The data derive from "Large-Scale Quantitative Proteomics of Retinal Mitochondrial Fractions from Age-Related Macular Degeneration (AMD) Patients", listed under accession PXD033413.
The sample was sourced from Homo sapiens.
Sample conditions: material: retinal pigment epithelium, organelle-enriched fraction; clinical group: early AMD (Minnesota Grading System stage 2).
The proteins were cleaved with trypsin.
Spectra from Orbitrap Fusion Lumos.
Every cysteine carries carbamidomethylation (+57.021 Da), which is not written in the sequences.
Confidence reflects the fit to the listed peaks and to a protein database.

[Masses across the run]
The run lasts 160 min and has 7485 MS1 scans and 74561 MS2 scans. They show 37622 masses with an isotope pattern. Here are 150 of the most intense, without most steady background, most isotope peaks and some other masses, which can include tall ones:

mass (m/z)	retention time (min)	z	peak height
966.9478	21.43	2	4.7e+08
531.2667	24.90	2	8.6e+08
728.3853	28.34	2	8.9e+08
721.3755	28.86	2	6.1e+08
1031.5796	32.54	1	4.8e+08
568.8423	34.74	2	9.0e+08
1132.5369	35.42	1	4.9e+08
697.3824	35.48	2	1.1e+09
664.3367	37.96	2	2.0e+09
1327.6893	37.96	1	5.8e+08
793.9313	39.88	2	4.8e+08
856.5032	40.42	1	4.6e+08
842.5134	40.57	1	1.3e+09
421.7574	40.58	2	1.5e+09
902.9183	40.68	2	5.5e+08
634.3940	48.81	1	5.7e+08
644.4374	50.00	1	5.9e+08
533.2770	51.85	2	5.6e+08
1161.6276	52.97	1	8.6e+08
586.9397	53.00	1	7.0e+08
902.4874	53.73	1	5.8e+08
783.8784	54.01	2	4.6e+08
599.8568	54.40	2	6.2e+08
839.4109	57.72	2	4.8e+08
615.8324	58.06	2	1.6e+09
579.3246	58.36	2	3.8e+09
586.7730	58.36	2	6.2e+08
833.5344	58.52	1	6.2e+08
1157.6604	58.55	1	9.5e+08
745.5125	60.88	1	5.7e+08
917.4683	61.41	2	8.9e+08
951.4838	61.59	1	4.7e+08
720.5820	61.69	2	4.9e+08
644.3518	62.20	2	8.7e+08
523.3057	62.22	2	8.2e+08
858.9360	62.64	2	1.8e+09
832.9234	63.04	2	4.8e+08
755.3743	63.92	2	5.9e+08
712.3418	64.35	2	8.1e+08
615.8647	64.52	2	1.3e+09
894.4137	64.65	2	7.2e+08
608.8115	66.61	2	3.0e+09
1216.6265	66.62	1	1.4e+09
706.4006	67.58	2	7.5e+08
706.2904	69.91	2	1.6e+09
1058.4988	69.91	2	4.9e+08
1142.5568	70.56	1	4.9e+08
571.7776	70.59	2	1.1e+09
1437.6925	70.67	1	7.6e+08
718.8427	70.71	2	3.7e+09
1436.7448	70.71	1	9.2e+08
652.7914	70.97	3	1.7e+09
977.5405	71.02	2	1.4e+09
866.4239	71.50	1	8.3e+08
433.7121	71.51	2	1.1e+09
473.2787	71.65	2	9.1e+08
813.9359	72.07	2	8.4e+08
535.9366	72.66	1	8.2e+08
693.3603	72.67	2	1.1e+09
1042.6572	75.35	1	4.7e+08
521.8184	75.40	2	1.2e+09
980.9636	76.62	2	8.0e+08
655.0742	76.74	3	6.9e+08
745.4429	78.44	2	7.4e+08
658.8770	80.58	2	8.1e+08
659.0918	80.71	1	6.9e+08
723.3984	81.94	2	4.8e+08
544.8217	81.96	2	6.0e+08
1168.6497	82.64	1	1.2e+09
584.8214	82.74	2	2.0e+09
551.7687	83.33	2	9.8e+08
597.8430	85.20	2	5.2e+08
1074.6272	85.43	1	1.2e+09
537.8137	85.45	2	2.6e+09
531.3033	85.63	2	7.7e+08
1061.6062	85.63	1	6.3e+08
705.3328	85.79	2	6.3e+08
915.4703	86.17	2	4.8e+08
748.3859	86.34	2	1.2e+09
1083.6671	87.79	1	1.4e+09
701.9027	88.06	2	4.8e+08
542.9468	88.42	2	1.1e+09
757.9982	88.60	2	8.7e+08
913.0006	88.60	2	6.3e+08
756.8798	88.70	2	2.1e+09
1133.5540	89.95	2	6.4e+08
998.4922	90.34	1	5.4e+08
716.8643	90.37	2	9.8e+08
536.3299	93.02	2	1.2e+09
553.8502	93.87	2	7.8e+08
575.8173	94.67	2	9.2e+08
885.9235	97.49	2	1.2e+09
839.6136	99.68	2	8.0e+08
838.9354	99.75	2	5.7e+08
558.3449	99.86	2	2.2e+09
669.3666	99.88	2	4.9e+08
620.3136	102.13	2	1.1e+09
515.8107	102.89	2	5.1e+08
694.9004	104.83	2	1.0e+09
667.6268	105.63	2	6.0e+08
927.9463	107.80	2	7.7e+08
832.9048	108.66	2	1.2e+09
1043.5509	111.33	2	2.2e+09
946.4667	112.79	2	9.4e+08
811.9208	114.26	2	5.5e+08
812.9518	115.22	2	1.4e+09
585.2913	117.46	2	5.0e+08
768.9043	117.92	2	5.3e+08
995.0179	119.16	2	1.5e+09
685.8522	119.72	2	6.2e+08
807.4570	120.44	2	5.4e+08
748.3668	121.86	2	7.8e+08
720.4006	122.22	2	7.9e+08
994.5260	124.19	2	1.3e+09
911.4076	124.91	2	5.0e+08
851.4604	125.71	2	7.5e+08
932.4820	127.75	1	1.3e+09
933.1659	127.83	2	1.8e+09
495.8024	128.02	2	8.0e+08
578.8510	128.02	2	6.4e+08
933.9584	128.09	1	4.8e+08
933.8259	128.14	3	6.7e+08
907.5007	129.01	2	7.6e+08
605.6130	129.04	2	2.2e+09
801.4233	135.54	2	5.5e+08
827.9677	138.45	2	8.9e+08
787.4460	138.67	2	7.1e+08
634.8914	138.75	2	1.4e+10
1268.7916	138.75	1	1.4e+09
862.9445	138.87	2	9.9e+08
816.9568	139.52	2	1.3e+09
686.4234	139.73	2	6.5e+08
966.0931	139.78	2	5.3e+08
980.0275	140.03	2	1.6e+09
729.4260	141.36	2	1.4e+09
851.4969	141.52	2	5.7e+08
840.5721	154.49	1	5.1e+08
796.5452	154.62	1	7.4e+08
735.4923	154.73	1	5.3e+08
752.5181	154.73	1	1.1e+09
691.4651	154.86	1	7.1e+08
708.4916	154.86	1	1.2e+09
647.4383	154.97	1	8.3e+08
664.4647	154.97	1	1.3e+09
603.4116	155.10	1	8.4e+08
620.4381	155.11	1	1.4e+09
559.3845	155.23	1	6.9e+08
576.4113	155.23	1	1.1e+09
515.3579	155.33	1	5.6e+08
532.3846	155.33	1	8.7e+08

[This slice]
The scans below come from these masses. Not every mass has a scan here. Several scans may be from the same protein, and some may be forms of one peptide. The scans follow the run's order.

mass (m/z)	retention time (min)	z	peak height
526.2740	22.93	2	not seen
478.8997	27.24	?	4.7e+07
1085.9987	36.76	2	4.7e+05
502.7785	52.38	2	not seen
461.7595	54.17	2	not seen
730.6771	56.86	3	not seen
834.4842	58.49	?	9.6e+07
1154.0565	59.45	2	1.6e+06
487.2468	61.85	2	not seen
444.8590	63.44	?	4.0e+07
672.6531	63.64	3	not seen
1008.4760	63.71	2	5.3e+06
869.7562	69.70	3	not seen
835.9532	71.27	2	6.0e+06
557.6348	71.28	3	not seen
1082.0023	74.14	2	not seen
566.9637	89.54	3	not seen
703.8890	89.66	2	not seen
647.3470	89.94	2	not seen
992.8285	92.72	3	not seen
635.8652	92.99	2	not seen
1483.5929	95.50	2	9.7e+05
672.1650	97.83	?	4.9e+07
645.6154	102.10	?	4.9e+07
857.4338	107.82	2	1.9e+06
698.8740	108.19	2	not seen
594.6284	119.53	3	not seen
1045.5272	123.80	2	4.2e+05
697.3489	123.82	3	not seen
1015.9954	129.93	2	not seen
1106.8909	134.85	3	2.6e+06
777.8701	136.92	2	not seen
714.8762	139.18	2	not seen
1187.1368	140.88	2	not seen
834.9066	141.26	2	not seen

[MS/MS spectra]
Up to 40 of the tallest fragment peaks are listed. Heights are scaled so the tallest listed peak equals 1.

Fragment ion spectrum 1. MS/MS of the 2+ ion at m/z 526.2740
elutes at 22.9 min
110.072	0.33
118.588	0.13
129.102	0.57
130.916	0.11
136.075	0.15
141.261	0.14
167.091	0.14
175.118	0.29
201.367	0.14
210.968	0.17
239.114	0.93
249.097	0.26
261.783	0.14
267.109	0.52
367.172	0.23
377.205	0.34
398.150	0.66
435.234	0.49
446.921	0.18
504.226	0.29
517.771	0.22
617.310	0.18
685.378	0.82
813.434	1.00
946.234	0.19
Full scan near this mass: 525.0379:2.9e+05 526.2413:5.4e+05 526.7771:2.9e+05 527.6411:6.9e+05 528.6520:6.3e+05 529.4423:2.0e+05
Rank 1: THQHIPYR
Confidence: 0.99
Not ruled out: -
Peaks accounted for: imm. H (110.072); imm. Y (136.075); y1+ (175.118); b2+ (239.114); b3+ (367.172); y3+ (435.234); b4+ (504.226); b5+ (617.310); y5+ (685.378); y6+ (813.434)

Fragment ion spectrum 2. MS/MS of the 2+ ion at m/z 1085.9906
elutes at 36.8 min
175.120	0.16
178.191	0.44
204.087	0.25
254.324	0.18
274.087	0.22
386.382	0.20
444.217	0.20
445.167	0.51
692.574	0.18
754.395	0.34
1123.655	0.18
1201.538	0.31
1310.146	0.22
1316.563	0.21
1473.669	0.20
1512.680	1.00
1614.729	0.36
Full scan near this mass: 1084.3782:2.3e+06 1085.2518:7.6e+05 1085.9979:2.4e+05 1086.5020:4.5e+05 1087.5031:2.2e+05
Rank 1: NSQDITPVDNSMDSNIHQR
Confidence: 0.90
Not ruled out: -
Peaks accounted for: y1+ (175.120); b4+ (445.167); y6+ (754.395); y10+ (1201.538); y11+ (1316.563); y13+ (1512.680)

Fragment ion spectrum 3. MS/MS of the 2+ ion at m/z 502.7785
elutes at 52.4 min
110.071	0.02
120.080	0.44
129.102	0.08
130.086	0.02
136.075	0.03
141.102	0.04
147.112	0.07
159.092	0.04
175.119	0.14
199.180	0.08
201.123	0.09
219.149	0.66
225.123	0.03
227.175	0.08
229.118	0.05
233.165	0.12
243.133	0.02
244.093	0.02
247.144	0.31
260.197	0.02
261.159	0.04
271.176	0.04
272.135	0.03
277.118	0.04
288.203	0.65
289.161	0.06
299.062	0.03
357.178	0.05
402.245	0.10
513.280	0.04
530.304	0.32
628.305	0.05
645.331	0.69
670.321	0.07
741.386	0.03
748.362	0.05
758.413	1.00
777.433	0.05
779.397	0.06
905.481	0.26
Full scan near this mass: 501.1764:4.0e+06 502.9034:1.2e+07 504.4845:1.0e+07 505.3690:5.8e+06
Rank 1: VFIDQINR
Confidence: 0.99
Not ruled out: -
Peaks accounted for: imm. F (120.080); y1+ (175.119); int ID-CO (201.123); a2+ (219.149); int ID (229.118); int FI-CO (233.165); int DQ (244.093); b2+ (247.144); int FI (261.159); y2-NH3+ (272.135); y2+ (289.161); int IDQ (357.178); y3+ (402.245); y4-NH3+ (513.280); y4+ (530.304); y5-NH3+ (628.305); y5+ (645.331); y6-NH3+ (741.386); y6+ (758.413); y7+ (905.481)

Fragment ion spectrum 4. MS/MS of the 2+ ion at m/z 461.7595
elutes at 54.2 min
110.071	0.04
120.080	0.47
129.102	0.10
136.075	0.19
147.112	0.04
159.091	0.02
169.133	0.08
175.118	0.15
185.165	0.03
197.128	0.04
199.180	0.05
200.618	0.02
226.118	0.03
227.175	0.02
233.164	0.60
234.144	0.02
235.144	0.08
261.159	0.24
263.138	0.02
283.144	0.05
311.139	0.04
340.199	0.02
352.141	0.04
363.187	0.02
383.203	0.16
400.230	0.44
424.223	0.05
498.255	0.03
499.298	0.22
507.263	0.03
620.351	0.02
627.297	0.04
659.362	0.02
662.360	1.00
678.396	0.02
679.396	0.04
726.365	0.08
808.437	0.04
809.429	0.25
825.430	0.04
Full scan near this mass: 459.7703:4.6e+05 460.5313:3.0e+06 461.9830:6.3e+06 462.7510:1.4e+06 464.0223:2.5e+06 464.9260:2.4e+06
Rank 1: LFYVPQR
Confidence: 0.99
Not ruled out: -
Peaks accounted for: imm. F (120.080); imm. Y (136.075); int VP-CO (169.133); y1+ (175.118); int VP (197.128); int PQ (226.118); a2+ (233.164); int YV-CO (235.144); b2+ (261.159); int YV (263.138); int FY-CO (283.144); int FY (311.139); y3-NH3+ (383.203); y3+ (400.230); b3+ (424.223); y4+ (499.298); int FYVP (507.263); y5+ (662.360); y6+ (809.429)

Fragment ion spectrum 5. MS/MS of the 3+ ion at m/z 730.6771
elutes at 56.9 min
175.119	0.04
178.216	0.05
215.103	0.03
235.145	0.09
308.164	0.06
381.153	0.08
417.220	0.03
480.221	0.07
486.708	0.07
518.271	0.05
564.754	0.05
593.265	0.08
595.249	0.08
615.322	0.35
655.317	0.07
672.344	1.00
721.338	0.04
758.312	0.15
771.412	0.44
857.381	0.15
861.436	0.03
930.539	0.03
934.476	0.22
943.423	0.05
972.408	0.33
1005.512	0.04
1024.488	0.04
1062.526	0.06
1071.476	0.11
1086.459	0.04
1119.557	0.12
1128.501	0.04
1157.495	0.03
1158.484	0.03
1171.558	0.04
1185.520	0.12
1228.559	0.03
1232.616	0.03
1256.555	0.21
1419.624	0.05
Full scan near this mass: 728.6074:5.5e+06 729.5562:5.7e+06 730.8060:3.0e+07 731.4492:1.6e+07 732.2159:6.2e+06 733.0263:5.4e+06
Rank 1: NEHVDYVDVGGAYVGPTQNR
Confidence: 0.99
Not ruled out: -
Peaks accounted for: y1+ (175.119); int VD (215.103); y5++ (308.164); b3+ (381.153); y3+ (417.220); b4+ (480.221); b8++ (486.708); y4+ (518.271); b10++ (564.754); b11++ (593.265); b5+ (595.249); y5+ (615.322); y6-NH3+ (655.317); y6+ (672.344); b6+ (758.312); y7+ (771.412); b7+ (857.381); y8+ (934.476); b8+ (972.408); y9+ (1005.512); y10+ (1062.526); b9+ (1071.476); y11+ (1119.557); b10+ (1128.501); b11+ (1185.520); a12+ (1228.559); b12+ (1256.555); b13+ (1419.624)

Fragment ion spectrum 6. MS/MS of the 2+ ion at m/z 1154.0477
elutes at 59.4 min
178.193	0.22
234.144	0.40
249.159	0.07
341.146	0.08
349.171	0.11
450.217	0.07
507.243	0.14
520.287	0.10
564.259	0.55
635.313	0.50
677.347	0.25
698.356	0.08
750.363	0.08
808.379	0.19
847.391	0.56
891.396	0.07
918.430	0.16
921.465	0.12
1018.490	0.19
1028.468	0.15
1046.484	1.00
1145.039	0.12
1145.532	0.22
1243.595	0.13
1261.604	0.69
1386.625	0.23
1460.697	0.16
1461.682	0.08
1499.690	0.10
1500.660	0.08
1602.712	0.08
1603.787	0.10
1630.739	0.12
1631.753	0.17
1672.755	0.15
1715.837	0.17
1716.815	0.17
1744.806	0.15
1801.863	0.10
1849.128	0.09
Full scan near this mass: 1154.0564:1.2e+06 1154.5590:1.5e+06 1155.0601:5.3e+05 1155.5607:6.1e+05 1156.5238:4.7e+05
Rank 1: none found

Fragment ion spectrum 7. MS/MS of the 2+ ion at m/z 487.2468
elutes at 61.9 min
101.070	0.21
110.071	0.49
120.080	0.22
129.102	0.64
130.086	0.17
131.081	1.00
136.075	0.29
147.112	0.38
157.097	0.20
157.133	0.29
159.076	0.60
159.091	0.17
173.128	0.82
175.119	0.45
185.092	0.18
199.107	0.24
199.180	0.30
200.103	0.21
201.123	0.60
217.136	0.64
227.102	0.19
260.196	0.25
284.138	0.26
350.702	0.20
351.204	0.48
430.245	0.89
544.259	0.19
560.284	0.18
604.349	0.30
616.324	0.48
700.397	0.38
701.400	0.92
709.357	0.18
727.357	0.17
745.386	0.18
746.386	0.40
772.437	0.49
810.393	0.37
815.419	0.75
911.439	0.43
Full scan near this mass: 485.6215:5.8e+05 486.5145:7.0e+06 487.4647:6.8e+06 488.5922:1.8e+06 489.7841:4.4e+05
Rank 1: SAAQWPWK
Confidence: 0.99
Not ruled out: -
Peaks accounted for: imm. Q (101.070); y1-H2O+ (129.102); y1-NH3+ (130.086); a2+ (131.081); y1+ (147.112); b2+ (159.076); imm. W (159.091); y3+ (430.245); y4+ (616.324); y5-NH3+ (727.357); y6+ (815.419)

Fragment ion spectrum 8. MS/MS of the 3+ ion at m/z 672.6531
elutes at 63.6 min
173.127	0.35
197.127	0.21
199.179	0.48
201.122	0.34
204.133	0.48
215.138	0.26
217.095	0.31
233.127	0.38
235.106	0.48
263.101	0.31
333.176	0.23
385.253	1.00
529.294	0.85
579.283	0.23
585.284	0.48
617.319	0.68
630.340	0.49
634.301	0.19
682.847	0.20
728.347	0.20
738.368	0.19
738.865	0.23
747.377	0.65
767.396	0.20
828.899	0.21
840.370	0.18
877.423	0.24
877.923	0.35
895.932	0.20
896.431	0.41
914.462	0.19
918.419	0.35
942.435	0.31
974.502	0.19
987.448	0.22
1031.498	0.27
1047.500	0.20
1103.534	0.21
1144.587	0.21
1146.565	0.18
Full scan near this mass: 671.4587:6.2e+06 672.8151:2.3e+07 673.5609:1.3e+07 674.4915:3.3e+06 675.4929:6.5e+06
Rank 1: FDPYEHEALFHTPVEGK
Confidence: 0.99
Not ruled out: -
Peaks accounted for: y2+ (204.133); a2+ (235.106); b2+ (263.101); y3+ (333.176); y5+ (529.294); y15+++ (585.284); y6+ (630.340); y12++ (682.847); y13-H2O++ (738.368); y13-H2O++ M+1 (738.865); y7+ (767.396); y14++ (828.899); y15++ (877.423); y15++ M+1 (877.923); y8+ (914.462)

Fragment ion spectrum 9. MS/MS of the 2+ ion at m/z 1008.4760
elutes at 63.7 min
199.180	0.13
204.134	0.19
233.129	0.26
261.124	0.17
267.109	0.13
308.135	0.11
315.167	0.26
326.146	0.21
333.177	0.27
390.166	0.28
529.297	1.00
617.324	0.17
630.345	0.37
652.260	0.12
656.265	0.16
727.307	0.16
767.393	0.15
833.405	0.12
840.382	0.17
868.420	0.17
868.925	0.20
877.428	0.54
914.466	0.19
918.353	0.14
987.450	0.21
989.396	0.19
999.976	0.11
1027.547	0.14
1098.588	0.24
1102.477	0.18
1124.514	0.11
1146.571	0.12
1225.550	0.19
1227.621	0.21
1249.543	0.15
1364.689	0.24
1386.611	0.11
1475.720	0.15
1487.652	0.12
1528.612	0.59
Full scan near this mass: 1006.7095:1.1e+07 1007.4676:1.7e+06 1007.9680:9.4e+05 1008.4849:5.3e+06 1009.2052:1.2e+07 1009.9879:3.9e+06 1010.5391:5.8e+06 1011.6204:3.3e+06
Same neutral mass as scan 8, in a different charge state and at about the same time. Shared peaks include scan 8's y2+, y3+, y5+, y6+, y7+, y8+ and y15++.
Rank 1: FDPYEHEALFHTPVEGK
Confidence: 0.99
Not ruled out: -
Peaks accounted for: y2+ (204.134); int PY-CO (233.129); int PY (261.124); int EH (267.109); y3-H2O+ (315.167); y3+ (333.177); int PYE (390.166); y5+ (529.297); y6+ (630.345); b5+ (652.260); int PYEHE (656.265); y7+ (767.393); y15-H2O++ (868.420); y15-NH3++ (868.925); y15++ (877.428); y8+ (914.466); b7+ (918.353); b8+ (989.396); p-NH3++ (999.976); y9+ (1027.547); y10+ (1098.588); b9+ (1102.477); y11+ (1227.621); b10+ (1249.543); y12+ (1364.689); b11+ (1386.611); y13-H2O+ (1475.720); b12+ (1487.652)

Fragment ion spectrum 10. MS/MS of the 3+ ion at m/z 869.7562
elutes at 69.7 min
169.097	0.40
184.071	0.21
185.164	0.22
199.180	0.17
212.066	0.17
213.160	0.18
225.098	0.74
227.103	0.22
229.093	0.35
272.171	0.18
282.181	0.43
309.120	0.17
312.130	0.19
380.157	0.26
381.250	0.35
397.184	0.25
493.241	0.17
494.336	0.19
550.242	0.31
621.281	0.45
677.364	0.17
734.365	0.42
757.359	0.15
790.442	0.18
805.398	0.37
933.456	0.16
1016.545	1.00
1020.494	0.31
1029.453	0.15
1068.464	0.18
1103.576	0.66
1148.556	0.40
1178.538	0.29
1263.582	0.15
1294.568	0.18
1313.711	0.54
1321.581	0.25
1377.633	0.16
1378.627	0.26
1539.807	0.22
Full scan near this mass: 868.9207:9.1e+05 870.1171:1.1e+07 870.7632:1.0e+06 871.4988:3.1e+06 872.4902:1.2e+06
Rank 1: SHSSPEGKEEPEPLSPELEYIPR
Confidence: 0.90
Not ruled out: -
Peaks accounted for: b2+ (225.098); int PE (227.103); y2+ (272.171); b3+ (312.130); b8-NH3++ (397.184); y5+ (677.364); y6+ (790.442); y8+ (1016.545); b10+ (1068.464); y9+ (1103.576); y20++ (1148.556); b12+ (1294.568); y11+ (1313.711); y13+ (1539.807)

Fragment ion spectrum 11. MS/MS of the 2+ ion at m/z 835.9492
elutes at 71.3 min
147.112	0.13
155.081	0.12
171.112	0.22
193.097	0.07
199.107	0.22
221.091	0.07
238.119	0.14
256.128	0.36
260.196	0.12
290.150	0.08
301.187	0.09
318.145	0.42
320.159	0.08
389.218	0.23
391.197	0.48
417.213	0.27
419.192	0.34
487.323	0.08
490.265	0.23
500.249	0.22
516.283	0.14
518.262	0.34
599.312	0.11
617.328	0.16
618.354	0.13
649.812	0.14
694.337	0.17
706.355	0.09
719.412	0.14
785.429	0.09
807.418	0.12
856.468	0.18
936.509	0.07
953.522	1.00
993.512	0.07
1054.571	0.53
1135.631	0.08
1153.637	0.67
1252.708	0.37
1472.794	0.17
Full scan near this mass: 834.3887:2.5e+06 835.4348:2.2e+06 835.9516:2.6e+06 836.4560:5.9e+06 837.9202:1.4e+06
Rank 1: TPGYVVTPHTMNLLK
Confidence: 0.99
Not ruled out: -
Peaks accounted for: y1+ (147.112); int PG (155.081); a2+ (171.112); int GY-CO (193.097); b2+ (199.107); int GY (221.091); b3-H2O+ (238.119); b3+ (256.128); y2+ (260.196); int PGY (318.145); int GYV (320.159); a4+ (391.197); int PGYV (417.213); b4+ (419.192); y4+ (487.323); a5+ (490.265); b5-H2O+ (500.249); int PGYVV (516.283); b5+ (518.262); b6-H2O+ (599.312); b6+ (617.328); b12++ (649.812); int PHTMNL (694.337); b13++ (706.355); y6+ (719.412); y14++ (785.429); y7+ (856.468); y8+ (953.522); y9+ (1054.571); y10-H2O+ (1135.631); y10+ (1153.637); y11+ (1252.708); y13+ (1472.794)

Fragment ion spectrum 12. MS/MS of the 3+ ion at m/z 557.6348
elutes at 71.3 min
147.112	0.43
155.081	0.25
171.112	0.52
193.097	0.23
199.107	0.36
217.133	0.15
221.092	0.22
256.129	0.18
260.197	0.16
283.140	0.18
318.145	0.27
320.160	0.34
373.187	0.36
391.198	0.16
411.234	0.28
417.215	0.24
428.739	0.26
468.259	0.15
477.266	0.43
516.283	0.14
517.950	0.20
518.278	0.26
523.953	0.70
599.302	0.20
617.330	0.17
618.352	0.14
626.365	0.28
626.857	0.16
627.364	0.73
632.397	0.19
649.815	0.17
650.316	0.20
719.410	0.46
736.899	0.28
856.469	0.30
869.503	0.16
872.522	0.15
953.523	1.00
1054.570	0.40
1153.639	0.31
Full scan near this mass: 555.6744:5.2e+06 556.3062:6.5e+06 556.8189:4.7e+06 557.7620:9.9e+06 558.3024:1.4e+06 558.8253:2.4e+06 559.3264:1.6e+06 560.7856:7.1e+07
Same neutral mass as scan 11, in a different charge state and at about the same time. The peaks in common include that scan's b12++, y1+, y2+, y6+, y7+, y8+, y9+ and y10+.
Rank 1: TPGYVVTPHTMNLLK
Confidence: 0.99
Not ruled out: -
Peaks accounted for: y1+ (147.112); int PG (155.081); a2+ (171.112); int GY-CO (193.097); b2+ (199.107); int GY (221.092); b3+ (256.129); y2+ (260.197); int PGY (318.145); int GYV (320.160); int PGYV (417.215); y7++ (428.739); y8-H2O++ (468.259); y8++ (477.266); int PGYVV (516.283); y14+++ (523.953); b6+ (617.330); y11++ (626.857); b12++ (649.815); b12++ M+1 (650.316); y6+ (719.410); y13++ (736.899); y7+ (856.469); y8+ (953.523); y9+ (1054.570); y10+ (1153.639)

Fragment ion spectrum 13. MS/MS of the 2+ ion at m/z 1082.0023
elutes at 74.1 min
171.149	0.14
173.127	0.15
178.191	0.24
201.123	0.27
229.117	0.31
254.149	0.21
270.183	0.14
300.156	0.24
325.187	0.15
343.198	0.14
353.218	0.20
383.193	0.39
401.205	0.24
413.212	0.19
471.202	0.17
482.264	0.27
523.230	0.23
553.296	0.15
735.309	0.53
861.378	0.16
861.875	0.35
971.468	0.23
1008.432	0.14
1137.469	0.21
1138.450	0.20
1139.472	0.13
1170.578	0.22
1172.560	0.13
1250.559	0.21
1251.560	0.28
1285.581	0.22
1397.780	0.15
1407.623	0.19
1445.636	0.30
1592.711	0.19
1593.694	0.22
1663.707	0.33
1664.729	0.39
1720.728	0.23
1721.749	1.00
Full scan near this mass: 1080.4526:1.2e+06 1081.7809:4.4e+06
Rank 1: DLATVAFCDAQSTQEIHEK
Confidence: 0.99
Not ruled out: -
Peaks accounted for: a2+ (201.123); b2+ (229.117); b3+ (300.156); int ATVA (343.198); b4-H2O+ (383.193); b4+ (401.205); y3+ (413.212); b5-H2O+ (482.264); b6-H2O+ (553.296); y8+ (971.468); y10+ (1170.578); y11+ (1285.581); y12+ (1445.636); y13+ (1592.711); y14+ (1663.707)
Apparently also in the isolation window: VVATAPGCGVIECIPDCTSR (2+), giving b3+ (270.183); y4+ (523.230); y6+ (735.309); y9+ (1137.469)

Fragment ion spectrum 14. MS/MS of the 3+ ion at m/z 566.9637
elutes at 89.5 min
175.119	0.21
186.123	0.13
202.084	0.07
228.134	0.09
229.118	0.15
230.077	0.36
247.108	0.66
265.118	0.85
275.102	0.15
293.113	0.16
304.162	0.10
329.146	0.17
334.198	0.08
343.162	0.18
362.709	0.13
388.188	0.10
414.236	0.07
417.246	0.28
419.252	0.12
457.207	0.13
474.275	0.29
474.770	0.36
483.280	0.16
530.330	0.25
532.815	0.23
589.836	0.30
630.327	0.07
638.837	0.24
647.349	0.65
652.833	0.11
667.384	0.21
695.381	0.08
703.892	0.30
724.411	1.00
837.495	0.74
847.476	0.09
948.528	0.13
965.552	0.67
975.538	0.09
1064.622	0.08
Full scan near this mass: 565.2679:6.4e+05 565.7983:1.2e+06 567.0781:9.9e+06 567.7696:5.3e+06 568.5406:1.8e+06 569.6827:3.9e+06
Rank 1: EYLDNVQLGHILER
Confidence: 0.99
Not ruled out: -
Peaks accounted for: y1+ (175.119); int DN-CO (202.084); int VQ (228.134); int LD (229.118); int DN (230.077); a2+ (265.118); b2-H2O+ (275.102); b2+ (293.113); y2+ (304.162); int DNV (329.146); y5++ (334.198); int LDN (343.162); y6++ (362.709); b3-H2O+ (388.188); y3+ (417.246); y7++ (419.252); int DNVQ (457.207); y8-H2O++ (474.275); y8-NH3++ (474.770); y8++ (483.280); y4+ (530.330); y9++ (532.815); y10++ (589.836); y11-NH3++ (638.837); y11++ (647.349); y5+ (667.384); y12-NH3++ (695.381); y12++ (703.892); y6+ (724.411); y7+ (837.495); y8-NH3+ (948.528); y8+ (965.552); y9+ (1064.622)

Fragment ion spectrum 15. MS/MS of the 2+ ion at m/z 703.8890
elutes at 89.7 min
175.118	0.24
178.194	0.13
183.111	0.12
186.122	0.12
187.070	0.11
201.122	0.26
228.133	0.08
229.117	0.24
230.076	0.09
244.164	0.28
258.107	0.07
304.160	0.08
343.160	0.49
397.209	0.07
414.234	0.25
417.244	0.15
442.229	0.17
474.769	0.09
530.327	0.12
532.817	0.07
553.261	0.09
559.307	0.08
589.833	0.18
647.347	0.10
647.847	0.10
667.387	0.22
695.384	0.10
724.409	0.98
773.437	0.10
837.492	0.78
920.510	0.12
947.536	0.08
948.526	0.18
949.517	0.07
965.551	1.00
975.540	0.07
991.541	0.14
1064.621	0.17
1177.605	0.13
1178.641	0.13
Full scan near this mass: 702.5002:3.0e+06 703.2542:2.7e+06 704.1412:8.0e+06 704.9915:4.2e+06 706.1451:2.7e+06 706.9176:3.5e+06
Compared with scan 14, the neutral mass is about 292.11 Da lighter. Shared peaks include scan 14's y5+, y6+, y7+, y8+, y9+, y9++, y10++ and y11++.
Rank 1: LDNVQLGHILER
Confidence: 0.99
Not ruled out: -
Peaks accounted for: y1+ (175.118); a2+ (201.122); int VQ (228.133); b2+ (229.117); int DN (230.076); y2+ (304.160); b3+ (343.160); a4+ (414.234); y3+ (417.244); b4+ (442.229); y8-NH3++ (474.769); y4+ (530.327); y9++ (532.817); b5-NH3+ (553.261); y10++ (589.833); y11++ (647.347); y11++ M+1 (647.847); y5+ (667.387); y6+ (724.409); y7+ (837.492); y8-H2O+ (947.536); y8-NH3+ (948.526); y8+ (965.551); y9+ (1064.621)

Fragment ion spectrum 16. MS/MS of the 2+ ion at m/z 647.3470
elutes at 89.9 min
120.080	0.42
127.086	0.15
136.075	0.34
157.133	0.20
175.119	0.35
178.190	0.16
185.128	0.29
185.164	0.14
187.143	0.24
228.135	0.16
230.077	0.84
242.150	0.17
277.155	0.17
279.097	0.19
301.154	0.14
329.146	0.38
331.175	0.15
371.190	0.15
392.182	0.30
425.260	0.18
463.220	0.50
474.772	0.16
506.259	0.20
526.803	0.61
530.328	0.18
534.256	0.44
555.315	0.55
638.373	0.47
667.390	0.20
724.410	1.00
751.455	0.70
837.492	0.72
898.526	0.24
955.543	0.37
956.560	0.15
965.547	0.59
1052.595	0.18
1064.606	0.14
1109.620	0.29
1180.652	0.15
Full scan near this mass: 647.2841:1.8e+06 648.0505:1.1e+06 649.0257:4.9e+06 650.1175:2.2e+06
Compared with scan 15, the neutral mass is about 113.08 Da lighter. Shared peaks include scan 15's y1+, y4+, y5+, y6+, y7+ and y8+. Moved by the same mass: scan 15's b3+ to 230.077 (b2+ here), b4+ to 329.146 (b3+ here).
Rank 1: DNVQLGHILER
Confidence: 0.99
Not ruled out: -
Peaks accounted for: y1+ (175.119); b2+ (230.077); a3+ (301.154); b3+ (329.146); y8-NH3++ (474.772); y4+ (530.328); y5+ (667.390); y6+ (724.410); y7+ (837.492); y8+ (965.547)

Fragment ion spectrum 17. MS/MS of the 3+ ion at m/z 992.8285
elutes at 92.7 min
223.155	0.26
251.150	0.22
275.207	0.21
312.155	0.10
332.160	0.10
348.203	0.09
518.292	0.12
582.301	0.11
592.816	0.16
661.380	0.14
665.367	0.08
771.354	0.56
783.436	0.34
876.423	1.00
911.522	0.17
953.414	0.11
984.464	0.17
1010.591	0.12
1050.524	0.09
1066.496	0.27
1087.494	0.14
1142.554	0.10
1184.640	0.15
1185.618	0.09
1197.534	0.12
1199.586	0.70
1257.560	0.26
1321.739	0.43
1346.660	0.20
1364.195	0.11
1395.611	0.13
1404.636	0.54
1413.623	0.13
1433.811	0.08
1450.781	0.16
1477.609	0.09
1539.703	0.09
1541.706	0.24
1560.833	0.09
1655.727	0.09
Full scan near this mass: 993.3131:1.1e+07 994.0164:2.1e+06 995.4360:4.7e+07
Rank 1: HILANECDLMESIEPDVVKPHLTSTK
Confidence: 0.90
Not ruled out: -
Peaks accounted for: a2+ (223.155); b2+ (251.150); int PDV (312.155); int PHL (348.203); y12++ (661.380); y7+ (783.436); y8+ (911.522); b8+ (953.414); y9+ (1010.591); b9+ (1066.496); b10+ (1197.534); y12+ (1321.739); b12-H2O+ (1395.611); b12+ (1413.623); y13+ (1450.781); b14+ (1655.727)
Apparently also in the isolation window: SFPLHFDENSFFAGDKK (2+), giving y2+ (275.207); b3+ (332.160); y5+ (518.292); b5+ (582.301); y12+ (1404.636); y13+ (1541.706)

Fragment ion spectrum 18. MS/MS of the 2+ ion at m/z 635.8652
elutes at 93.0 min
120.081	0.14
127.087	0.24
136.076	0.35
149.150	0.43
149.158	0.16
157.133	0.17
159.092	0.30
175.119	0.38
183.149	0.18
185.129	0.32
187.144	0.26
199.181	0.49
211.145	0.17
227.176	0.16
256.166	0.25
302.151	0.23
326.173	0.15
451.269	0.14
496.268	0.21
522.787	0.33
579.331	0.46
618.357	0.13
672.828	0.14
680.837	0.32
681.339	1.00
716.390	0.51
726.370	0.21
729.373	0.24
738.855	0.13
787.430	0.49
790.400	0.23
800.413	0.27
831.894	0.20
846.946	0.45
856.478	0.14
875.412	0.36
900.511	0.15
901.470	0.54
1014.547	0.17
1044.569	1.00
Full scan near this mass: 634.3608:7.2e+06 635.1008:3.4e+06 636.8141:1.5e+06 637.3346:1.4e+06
Rank 1: LLGSLAHQIYR
Confidence: 0.99
Not ruled out: -
Peaks accounted for: imm. Y (136.076); y1+ (175.119); a2+ (199.181); b2+ (227.176); y3+ (451.269); y9++ (522.787); y4+ (579.331); y5+ (716.390); y6+ (787.430); y7+ (900.511); y9+ (1044.569)

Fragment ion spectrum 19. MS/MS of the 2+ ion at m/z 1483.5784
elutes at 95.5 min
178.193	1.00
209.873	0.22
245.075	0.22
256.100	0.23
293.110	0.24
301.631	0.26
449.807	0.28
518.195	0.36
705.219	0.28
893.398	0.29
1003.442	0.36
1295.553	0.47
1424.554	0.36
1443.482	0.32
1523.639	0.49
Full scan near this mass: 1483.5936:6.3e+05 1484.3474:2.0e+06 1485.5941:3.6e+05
Rank 1: EDMAALEKDYEEVGADSADGEDEGEEY
Confidence: 0.60
Not ruled out: -
Peaks accounted for: b2+ (245.075); y2-H2O+ (293.110); b5+ (518.195); b9+ (1003.442); b11+ (1295.553); y14+ (1443.482); b13+ (1523.639)

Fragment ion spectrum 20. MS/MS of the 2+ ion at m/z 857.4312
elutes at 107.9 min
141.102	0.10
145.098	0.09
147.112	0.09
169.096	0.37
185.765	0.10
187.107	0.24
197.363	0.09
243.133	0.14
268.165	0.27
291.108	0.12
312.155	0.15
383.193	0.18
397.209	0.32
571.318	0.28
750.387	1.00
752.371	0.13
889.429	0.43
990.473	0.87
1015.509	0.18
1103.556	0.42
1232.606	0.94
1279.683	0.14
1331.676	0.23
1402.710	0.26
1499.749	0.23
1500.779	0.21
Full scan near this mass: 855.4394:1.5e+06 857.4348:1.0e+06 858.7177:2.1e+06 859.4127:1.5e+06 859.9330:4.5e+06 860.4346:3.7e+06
Rank 1: DVPAVEITHTFWE[Methyl]R
Confidence: 0.60
Not ruled out: DVPAVEITHTFWER[Methyl] (0.25)
Peaks accounted for, assuming the first: int PA-CO (141.102); int PA (169.096); a2+ (187.107); int EI (243.133); int VPA (268.165); b3+ (312.155); b4+ (383.193); int PAVE (397.209); y12++ (750.387); y5+ (752.371); y6+ (889.429); y7+ (990.473); y8+ (1103.556); y9+ (1232.606); y10+ (1331.676); y11+ (1402.710); y12+ (1499.749)

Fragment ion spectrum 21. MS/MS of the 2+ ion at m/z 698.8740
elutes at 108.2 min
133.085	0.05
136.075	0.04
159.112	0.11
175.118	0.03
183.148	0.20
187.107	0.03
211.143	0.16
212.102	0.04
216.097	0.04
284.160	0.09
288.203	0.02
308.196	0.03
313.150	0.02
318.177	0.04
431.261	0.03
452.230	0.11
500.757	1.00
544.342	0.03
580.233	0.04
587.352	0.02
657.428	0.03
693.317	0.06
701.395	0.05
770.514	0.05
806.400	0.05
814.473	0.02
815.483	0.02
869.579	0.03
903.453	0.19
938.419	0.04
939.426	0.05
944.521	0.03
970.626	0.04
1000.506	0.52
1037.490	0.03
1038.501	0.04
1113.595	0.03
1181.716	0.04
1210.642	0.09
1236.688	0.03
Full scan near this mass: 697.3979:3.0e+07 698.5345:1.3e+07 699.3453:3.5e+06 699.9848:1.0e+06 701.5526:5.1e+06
Rank 1: SVPLPPLIMNCR
Confidence: 0.99
Not ruled out: -
Peaks accounted for: a2+ (159.112); y1+ (175.118); int PL-CO (183.148); b2+ (187.107); int PL (211.143); b3+ (284.160); int PLP (308.196); y7++ (452.230); y8++ (500.757); y4+ (580.233); y5+ (693.317); y6+ (806.400); y7+ (903.453); y8+ (1000.506); y9+ (1113.595); y10+ (1210.642)

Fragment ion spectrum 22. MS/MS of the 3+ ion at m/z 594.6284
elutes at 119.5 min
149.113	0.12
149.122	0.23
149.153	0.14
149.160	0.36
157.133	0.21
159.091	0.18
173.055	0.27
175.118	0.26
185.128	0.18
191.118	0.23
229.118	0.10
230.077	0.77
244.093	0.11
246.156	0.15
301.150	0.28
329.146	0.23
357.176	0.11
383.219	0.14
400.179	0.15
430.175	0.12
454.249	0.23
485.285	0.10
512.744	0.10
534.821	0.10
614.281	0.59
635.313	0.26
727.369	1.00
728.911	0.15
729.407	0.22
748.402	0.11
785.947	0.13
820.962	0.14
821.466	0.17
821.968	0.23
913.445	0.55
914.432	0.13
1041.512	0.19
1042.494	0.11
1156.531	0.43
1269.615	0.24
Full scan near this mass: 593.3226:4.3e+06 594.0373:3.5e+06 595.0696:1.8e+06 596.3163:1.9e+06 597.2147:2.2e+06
Rank 1: DGGVAIIDQWICAHAR
Confidence: 0.99
Not ruled out: -
Peaks accounted for: int AI-CO (157.133); imm. W (159.091); b2+ (173.055); y1+ (175.118); int AI (185.128); int ID (229.118); b3+ (230.077); int DQ (244.093); y2+ (246.156); a4+ (301.150); b4+ (329.146); int IDQ (357.176); y3+ (383.219); b5+ (400.179); int DQW (430.175); y4+ (454.249); y8-NH3++ (512.744); y5+ (614.281); y10++ (635.313); y6+ (727.369); y7+ (913.445); y8+ (1041.512); y9+ (1156.531); y10+ (1269.615)

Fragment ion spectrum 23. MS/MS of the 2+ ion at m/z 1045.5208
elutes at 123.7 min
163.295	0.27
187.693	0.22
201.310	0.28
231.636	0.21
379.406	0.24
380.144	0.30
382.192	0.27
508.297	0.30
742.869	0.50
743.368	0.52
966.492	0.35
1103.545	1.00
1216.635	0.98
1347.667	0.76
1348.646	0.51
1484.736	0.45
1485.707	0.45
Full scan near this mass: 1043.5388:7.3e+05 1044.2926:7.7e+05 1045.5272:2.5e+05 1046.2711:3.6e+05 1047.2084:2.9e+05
Rank 1: ESYILHMIHLSEELGYR
Confidence: 0.90
Not ruled out: -
Peaks accounted for: b3+ (380.144); int LHM (382.192); y4+ (508.297); y12++ (742.869); b6+ (743.368); y8+ (966.492); y9+ (1103.545); y10+ (1216.635); y11+ (1347.667); y12+ (1484.736)

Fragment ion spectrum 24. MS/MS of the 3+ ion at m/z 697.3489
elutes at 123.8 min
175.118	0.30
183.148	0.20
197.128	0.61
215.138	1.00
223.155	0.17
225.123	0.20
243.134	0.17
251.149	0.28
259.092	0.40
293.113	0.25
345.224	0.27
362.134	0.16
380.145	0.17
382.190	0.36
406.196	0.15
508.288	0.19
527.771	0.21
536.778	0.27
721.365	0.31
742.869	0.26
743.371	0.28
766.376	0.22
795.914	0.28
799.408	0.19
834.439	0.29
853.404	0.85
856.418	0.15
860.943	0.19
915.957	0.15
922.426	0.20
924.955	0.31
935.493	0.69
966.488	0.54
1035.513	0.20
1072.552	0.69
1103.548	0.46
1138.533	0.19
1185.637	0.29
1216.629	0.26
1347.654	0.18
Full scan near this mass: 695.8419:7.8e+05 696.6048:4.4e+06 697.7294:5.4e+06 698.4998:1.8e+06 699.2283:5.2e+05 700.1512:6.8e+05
The same neutral mass as scan 23, in a different charge state and at about the same time. The peaks in common include scan 23's b3+, b6+, y4+, y8+, y9+, y10+ and y12++.
Rank 1: ESYILHMIHLSEELGYR
Confidence: 0.99
Not ruled out: -
Peaks accounted for: y1+ (175.118); b3-H2O+ (362.134); b3+ (380.145); int LHM (382.190); y4+ (508.288); y12++ (742.869); b6+ (743.371); y6+ (766.376); y13++ (799.408); y7+ (853.404); y8+ (966.488); y9+ (1103.548); y10+ (1216.629)

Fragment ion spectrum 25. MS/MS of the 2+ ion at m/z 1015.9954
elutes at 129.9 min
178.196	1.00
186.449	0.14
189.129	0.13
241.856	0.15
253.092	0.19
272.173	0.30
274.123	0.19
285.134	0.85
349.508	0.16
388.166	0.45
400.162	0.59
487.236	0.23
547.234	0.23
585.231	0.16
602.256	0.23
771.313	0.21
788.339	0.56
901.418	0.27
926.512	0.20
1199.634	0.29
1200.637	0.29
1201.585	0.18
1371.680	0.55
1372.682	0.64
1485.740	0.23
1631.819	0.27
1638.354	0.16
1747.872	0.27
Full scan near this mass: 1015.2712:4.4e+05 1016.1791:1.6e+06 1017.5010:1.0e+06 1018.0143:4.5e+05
Rank 1: FHDFLGDSWGILFSHPR
Confidence: 0.90
Not ruled out: -
Peaks accounted for: y2+ (272.173); b2+ (285.134); b3+ (400.162); b4+ (547.234); y8+ (926.512); y10+ (1199.634); y10+ M+1 (1200.637); y12+ (1371.680); y12+ M+1 (1372.682); y14+ (1631.819)

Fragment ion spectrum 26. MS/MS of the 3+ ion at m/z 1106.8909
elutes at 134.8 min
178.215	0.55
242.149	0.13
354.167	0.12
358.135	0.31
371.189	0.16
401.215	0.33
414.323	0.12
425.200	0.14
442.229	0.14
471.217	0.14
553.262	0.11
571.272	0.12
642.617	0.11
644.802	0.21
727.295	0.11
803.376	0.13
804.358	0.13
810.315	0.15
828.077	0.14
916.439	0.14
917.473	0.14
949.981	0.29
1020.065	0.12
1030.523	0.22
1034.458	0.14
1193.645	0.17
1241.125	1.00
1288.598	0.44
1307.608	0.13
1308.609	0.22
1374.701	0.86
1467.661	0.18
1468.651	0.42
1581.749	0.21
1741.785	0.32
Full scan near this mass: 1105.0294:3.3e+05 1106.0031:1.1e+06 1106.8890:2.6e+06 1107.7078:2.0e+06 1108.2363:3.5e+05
Rank 1: QLEAEPGLPPVQPVFITVDPERDDVEAMAR
Confidence: 0.60
Not ruled out: -
Peaks accounted for: b2+ (242.149); b3-NH3+ (354.167); b3+ (371.189); b4-NH3+ (425.200); b4+ (442.229); b5-H2O+ (553.262); b5+ (571.272); y11++ (644.802); b9-H2O+ (917.473); y18++ (1030.523); y22++ (1241.125); y11+ (1288.598); y25++ (1374.701)
Apparently also in the isolation window: NDQLCLCYDLLECLPER (2+), giving b3+ (358.135); y3+ (401.215); b4+ (471.217); y6+ (803.376); y11+ (1467.661)

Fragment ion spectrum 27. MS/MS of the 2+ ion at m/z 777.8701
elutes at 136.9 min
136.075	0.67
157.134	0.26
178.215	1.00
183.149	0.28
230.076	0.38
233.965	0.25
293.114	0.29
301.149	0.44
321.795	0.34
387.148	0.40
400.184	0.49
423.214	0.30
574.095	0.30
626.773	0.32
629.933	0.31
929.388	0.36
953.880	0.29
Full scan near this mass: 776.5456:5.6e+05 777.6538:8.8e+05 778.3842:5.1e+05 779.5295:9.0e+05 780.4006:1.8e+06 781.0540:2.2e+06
Relative to scan 22, this peptide measures about 227.14 Da lighter. The peaks in common include that scan's b3+ and b5+. Moved by the same mass: scan 22's y5+ to 387.148 (y3+ here), y9+ to 929.388 (y7+ here).
Rank 1: DGGVAIIDQWICAH
Confidence: 0.85
Not ruled out: -
Peaks accounted for: b3+ (230.076); y3+ (387.148); b5+ (400.184); y7+ (929.388)

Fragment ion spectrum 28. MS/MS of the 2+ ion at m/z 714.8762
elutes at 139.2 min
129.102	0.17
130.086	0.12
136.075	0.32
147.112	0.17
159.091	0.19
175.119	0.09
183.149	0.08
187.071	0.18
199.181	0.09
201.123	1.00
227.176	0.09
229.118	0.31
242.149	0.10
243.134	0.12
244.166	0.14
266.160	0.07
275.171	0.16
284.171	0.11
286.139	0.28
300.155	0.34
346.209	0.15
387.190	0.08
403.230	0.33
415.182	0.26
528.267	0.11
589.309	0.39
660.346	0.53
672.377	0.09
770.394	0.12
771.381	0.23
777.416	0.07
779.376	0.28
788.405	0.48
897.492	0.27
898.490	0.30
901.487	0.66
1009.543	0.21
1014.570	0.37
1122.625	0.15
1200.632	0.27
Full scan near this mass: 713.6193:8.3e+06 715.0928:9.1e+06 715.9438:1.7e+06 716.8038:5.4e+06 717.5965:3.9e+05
Rank 1: DLGELLQAWGAGAK
Confidence: 0.99
Not ruled out: -
Peaks accounted for: y1-H2O+ (129.102); y1-NH3+ (130.086); y1+ (147.112); imm. W (159.091); int GE (187.071); int LL-CO (199.181); a2+ (201.123); int LL (227.176); b2+ (229.118); int LQ (242.149); int EL (243.134); y3+ (275.171); b3+ (286.139); int LGE (300.155); y4+ (346.209); a4+ (387.190); y5+ (403.230); b4+ (415.182); b5+ (528.267); y6+ (589.309); y7+ (660.346); y8-NH3+ (771.381); y8+ (788.405); y9+ (901.487); y10+ (1014.570); y12+ (1200.632)

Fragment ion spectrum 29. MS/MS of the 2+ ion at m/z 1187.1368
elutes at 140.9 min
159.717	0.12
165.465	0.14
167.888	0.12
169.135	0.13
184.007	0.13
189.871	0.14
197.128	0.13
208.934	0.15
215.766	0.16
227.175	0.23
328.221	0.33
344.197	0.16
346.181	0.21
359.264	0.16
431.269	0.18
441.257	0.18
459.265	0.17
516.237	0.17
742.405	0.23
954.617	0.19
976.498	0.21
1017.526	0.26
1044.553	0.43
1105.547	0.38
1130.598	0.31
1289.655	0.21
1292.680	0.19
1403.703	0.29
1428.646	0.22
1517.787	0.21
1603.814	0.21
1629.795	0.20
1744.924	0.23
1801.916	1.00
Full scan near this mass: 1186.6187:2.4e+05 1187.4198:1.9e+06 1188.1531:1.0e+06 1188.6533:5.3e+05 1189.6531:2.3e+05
Rank 1: IITMLPTSINAIEAYSGAN[Ammonia-loss]GILK
Confidence: 0.65
Not ruled out: -
Peaks accounted for: b2+ (227.175); b3+ (328.221); a4+ (431.269); b4-H2O+ (441.257); b4+ (459.265); y8+ (742.405); y10+ (976.498); y11+ (1105.547); y22++ (1130.598); y13+ (1289.655); y14+ (1403.703); y16+ (1603.814); y18+ (1801.916)

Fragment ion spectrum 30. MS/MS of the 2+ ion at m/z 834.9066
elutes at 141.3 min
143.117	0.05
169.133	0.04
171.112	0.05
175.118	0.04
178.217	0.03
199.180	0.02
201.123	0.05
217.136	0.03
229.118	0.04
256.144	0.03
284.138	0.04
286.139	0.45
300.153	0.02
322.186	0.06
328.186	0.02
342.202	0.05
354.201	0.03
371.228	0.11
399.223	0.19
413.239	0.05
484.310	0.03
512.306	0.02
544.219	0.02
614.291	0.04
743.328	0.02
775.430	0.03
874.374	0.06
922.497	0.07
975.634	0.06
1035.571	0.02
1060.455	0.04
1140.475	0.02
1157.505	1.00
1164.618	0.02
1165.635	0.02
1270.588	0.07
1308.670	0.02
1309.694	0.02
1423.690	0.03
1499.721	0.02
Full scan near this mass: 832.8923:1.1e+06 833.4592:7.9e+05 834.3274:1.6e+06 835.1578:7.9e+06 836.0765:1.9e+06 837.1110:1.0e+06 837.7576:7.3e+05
Rank 1: AVDLIPWMEYEFR
Confidence: 0.99
Not ruled out: -
Peaks accounted for: a2+ (143.117); b2+ (171.112); y1+ (175.118); int DL-CO (201.123); int DL (229.118); int PW-CO (256.144); int PW (284.138); b3+ (286.139); y2+ (322.186); int VDL (328.186); int DLI (342.202); a4+ (371.228); b4+ (399.223); a5+ (484.310); b5+ (512.306); int PWME (544.219); y4+ (614.291); y5+ (743.328); y6+ (874.374); y7+ (1060.455); y8-NH3+ (1140.475); y8+ (1157.505); y9+ (1270.588)

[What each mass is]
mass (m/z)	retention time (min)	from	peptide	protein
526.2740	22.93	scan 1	THQHIPYR	CSNK1E (or a close relative)
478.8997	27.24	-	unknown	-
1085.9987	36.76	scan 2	NSQDITPVDNSMDSNIHQR	NEO1
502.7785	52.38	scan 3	VFIDQINR	POGLUT1
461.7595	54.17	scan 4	LFYVPQR	ABCD3
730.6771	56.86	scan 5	NEHVDYVDVGGAYVGPTQNR	MAOA
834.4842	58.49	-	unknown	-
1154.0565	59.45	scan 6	unknown	-
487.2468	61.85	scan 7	SAAQWPWK	POGLUT1
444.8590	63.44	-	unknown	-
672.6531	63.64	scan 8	FDPYEHEALFHTPVEGK	GRPEL1
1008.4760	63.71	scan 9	FDPYEHEALFHTPVEGK	GRPEL1
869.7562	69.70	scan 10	SHSSPEGKEEPEPLSPELEYIPR	PNKD
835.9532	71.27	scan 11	TPGYVVTPHTMNLLK	QARS1
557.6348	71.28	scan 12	TPGYVVTPHTMNLLK	QARS1
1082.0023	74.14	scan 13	DLATVAFCDAQSTQEIHEK	CTBP2 (or a close relative)
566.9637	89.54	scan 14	EYLDNVQLGHILER	ABCD3
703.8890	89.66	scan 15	LDNVQLGHILER	ABCD3
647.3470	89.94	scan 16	DNVQLGHILER	ABCD3
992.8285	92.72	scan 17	HILANECDLMESIEPDVVKPHLTSTK	RAB38
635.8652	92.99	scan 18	LLGSLAHQIYR	HIBADH
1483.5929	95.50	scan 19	EDMAALEKDYEEVGADSADGEDEGEEY (uncertain)	TUBA1C, if the peptide is right
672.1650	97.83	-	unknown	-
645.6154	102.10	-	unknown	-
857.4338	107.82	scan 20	DVPAVEITHTFWE[Methyl]R (site uncertain)	MAOA
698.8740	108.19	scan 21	SVPLPPLIMNCR	MFAP3L
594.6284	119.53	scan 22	DGGVAIIDQWICAHAR	POFUT2
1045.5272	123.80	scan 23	ESYILHMIHLSEELGYR	ABHD3
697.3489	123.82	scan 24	ESYILHMIHLSEELGYR	ABHD3
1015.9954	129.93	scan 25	FHDFLGDSWGILFSHPR	PRDX6
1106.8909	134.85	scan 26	QLEAEPGLPPVQPVFITVDPERDDVEAMAR (uncertain)	SCO2, if the peptide is right
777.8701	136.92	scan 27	DGGVAIIDQWICAH	POFUT2
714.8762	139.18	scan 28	DLGELLQAWGAGAK	CCDC22
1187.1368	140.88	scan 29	IITMLPTSINAIEAYSGAN[Ammonia-loss]GILK (uncertain)	HIBADH, if the peptide is right
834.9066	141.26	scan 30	AVDLIPWMEYEFR	CNTN1

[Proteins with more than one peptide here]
- Scans 3 and 7: 2 peptides of Protein O-glucosyltransferase 1 (POGLUT1, Q8NBL1). These scans cover residues 34-41 and 194-201 of its 392 residues.
- Scans 4, 14, 15 and 16: 4 peptides of ATP-binding cassette sub-family D member 3 (ABCD3, P28288). These scans cover residues 505-511 and 544-557 of its 659 residues.
- Scans 5 and 20: 2 peptides of Amine oxidase [flavin-containing] A (MAOA, P21397). These scans cover residues 57-76 and 480-493 of its 527 residues.
- Scans 22 and 27: 2 peptides of GDP-fucose protein O-fucosyltransferase 2 (POFUT2, Q9Y2G5). These scans cover residues 364-379 of its 429 residues.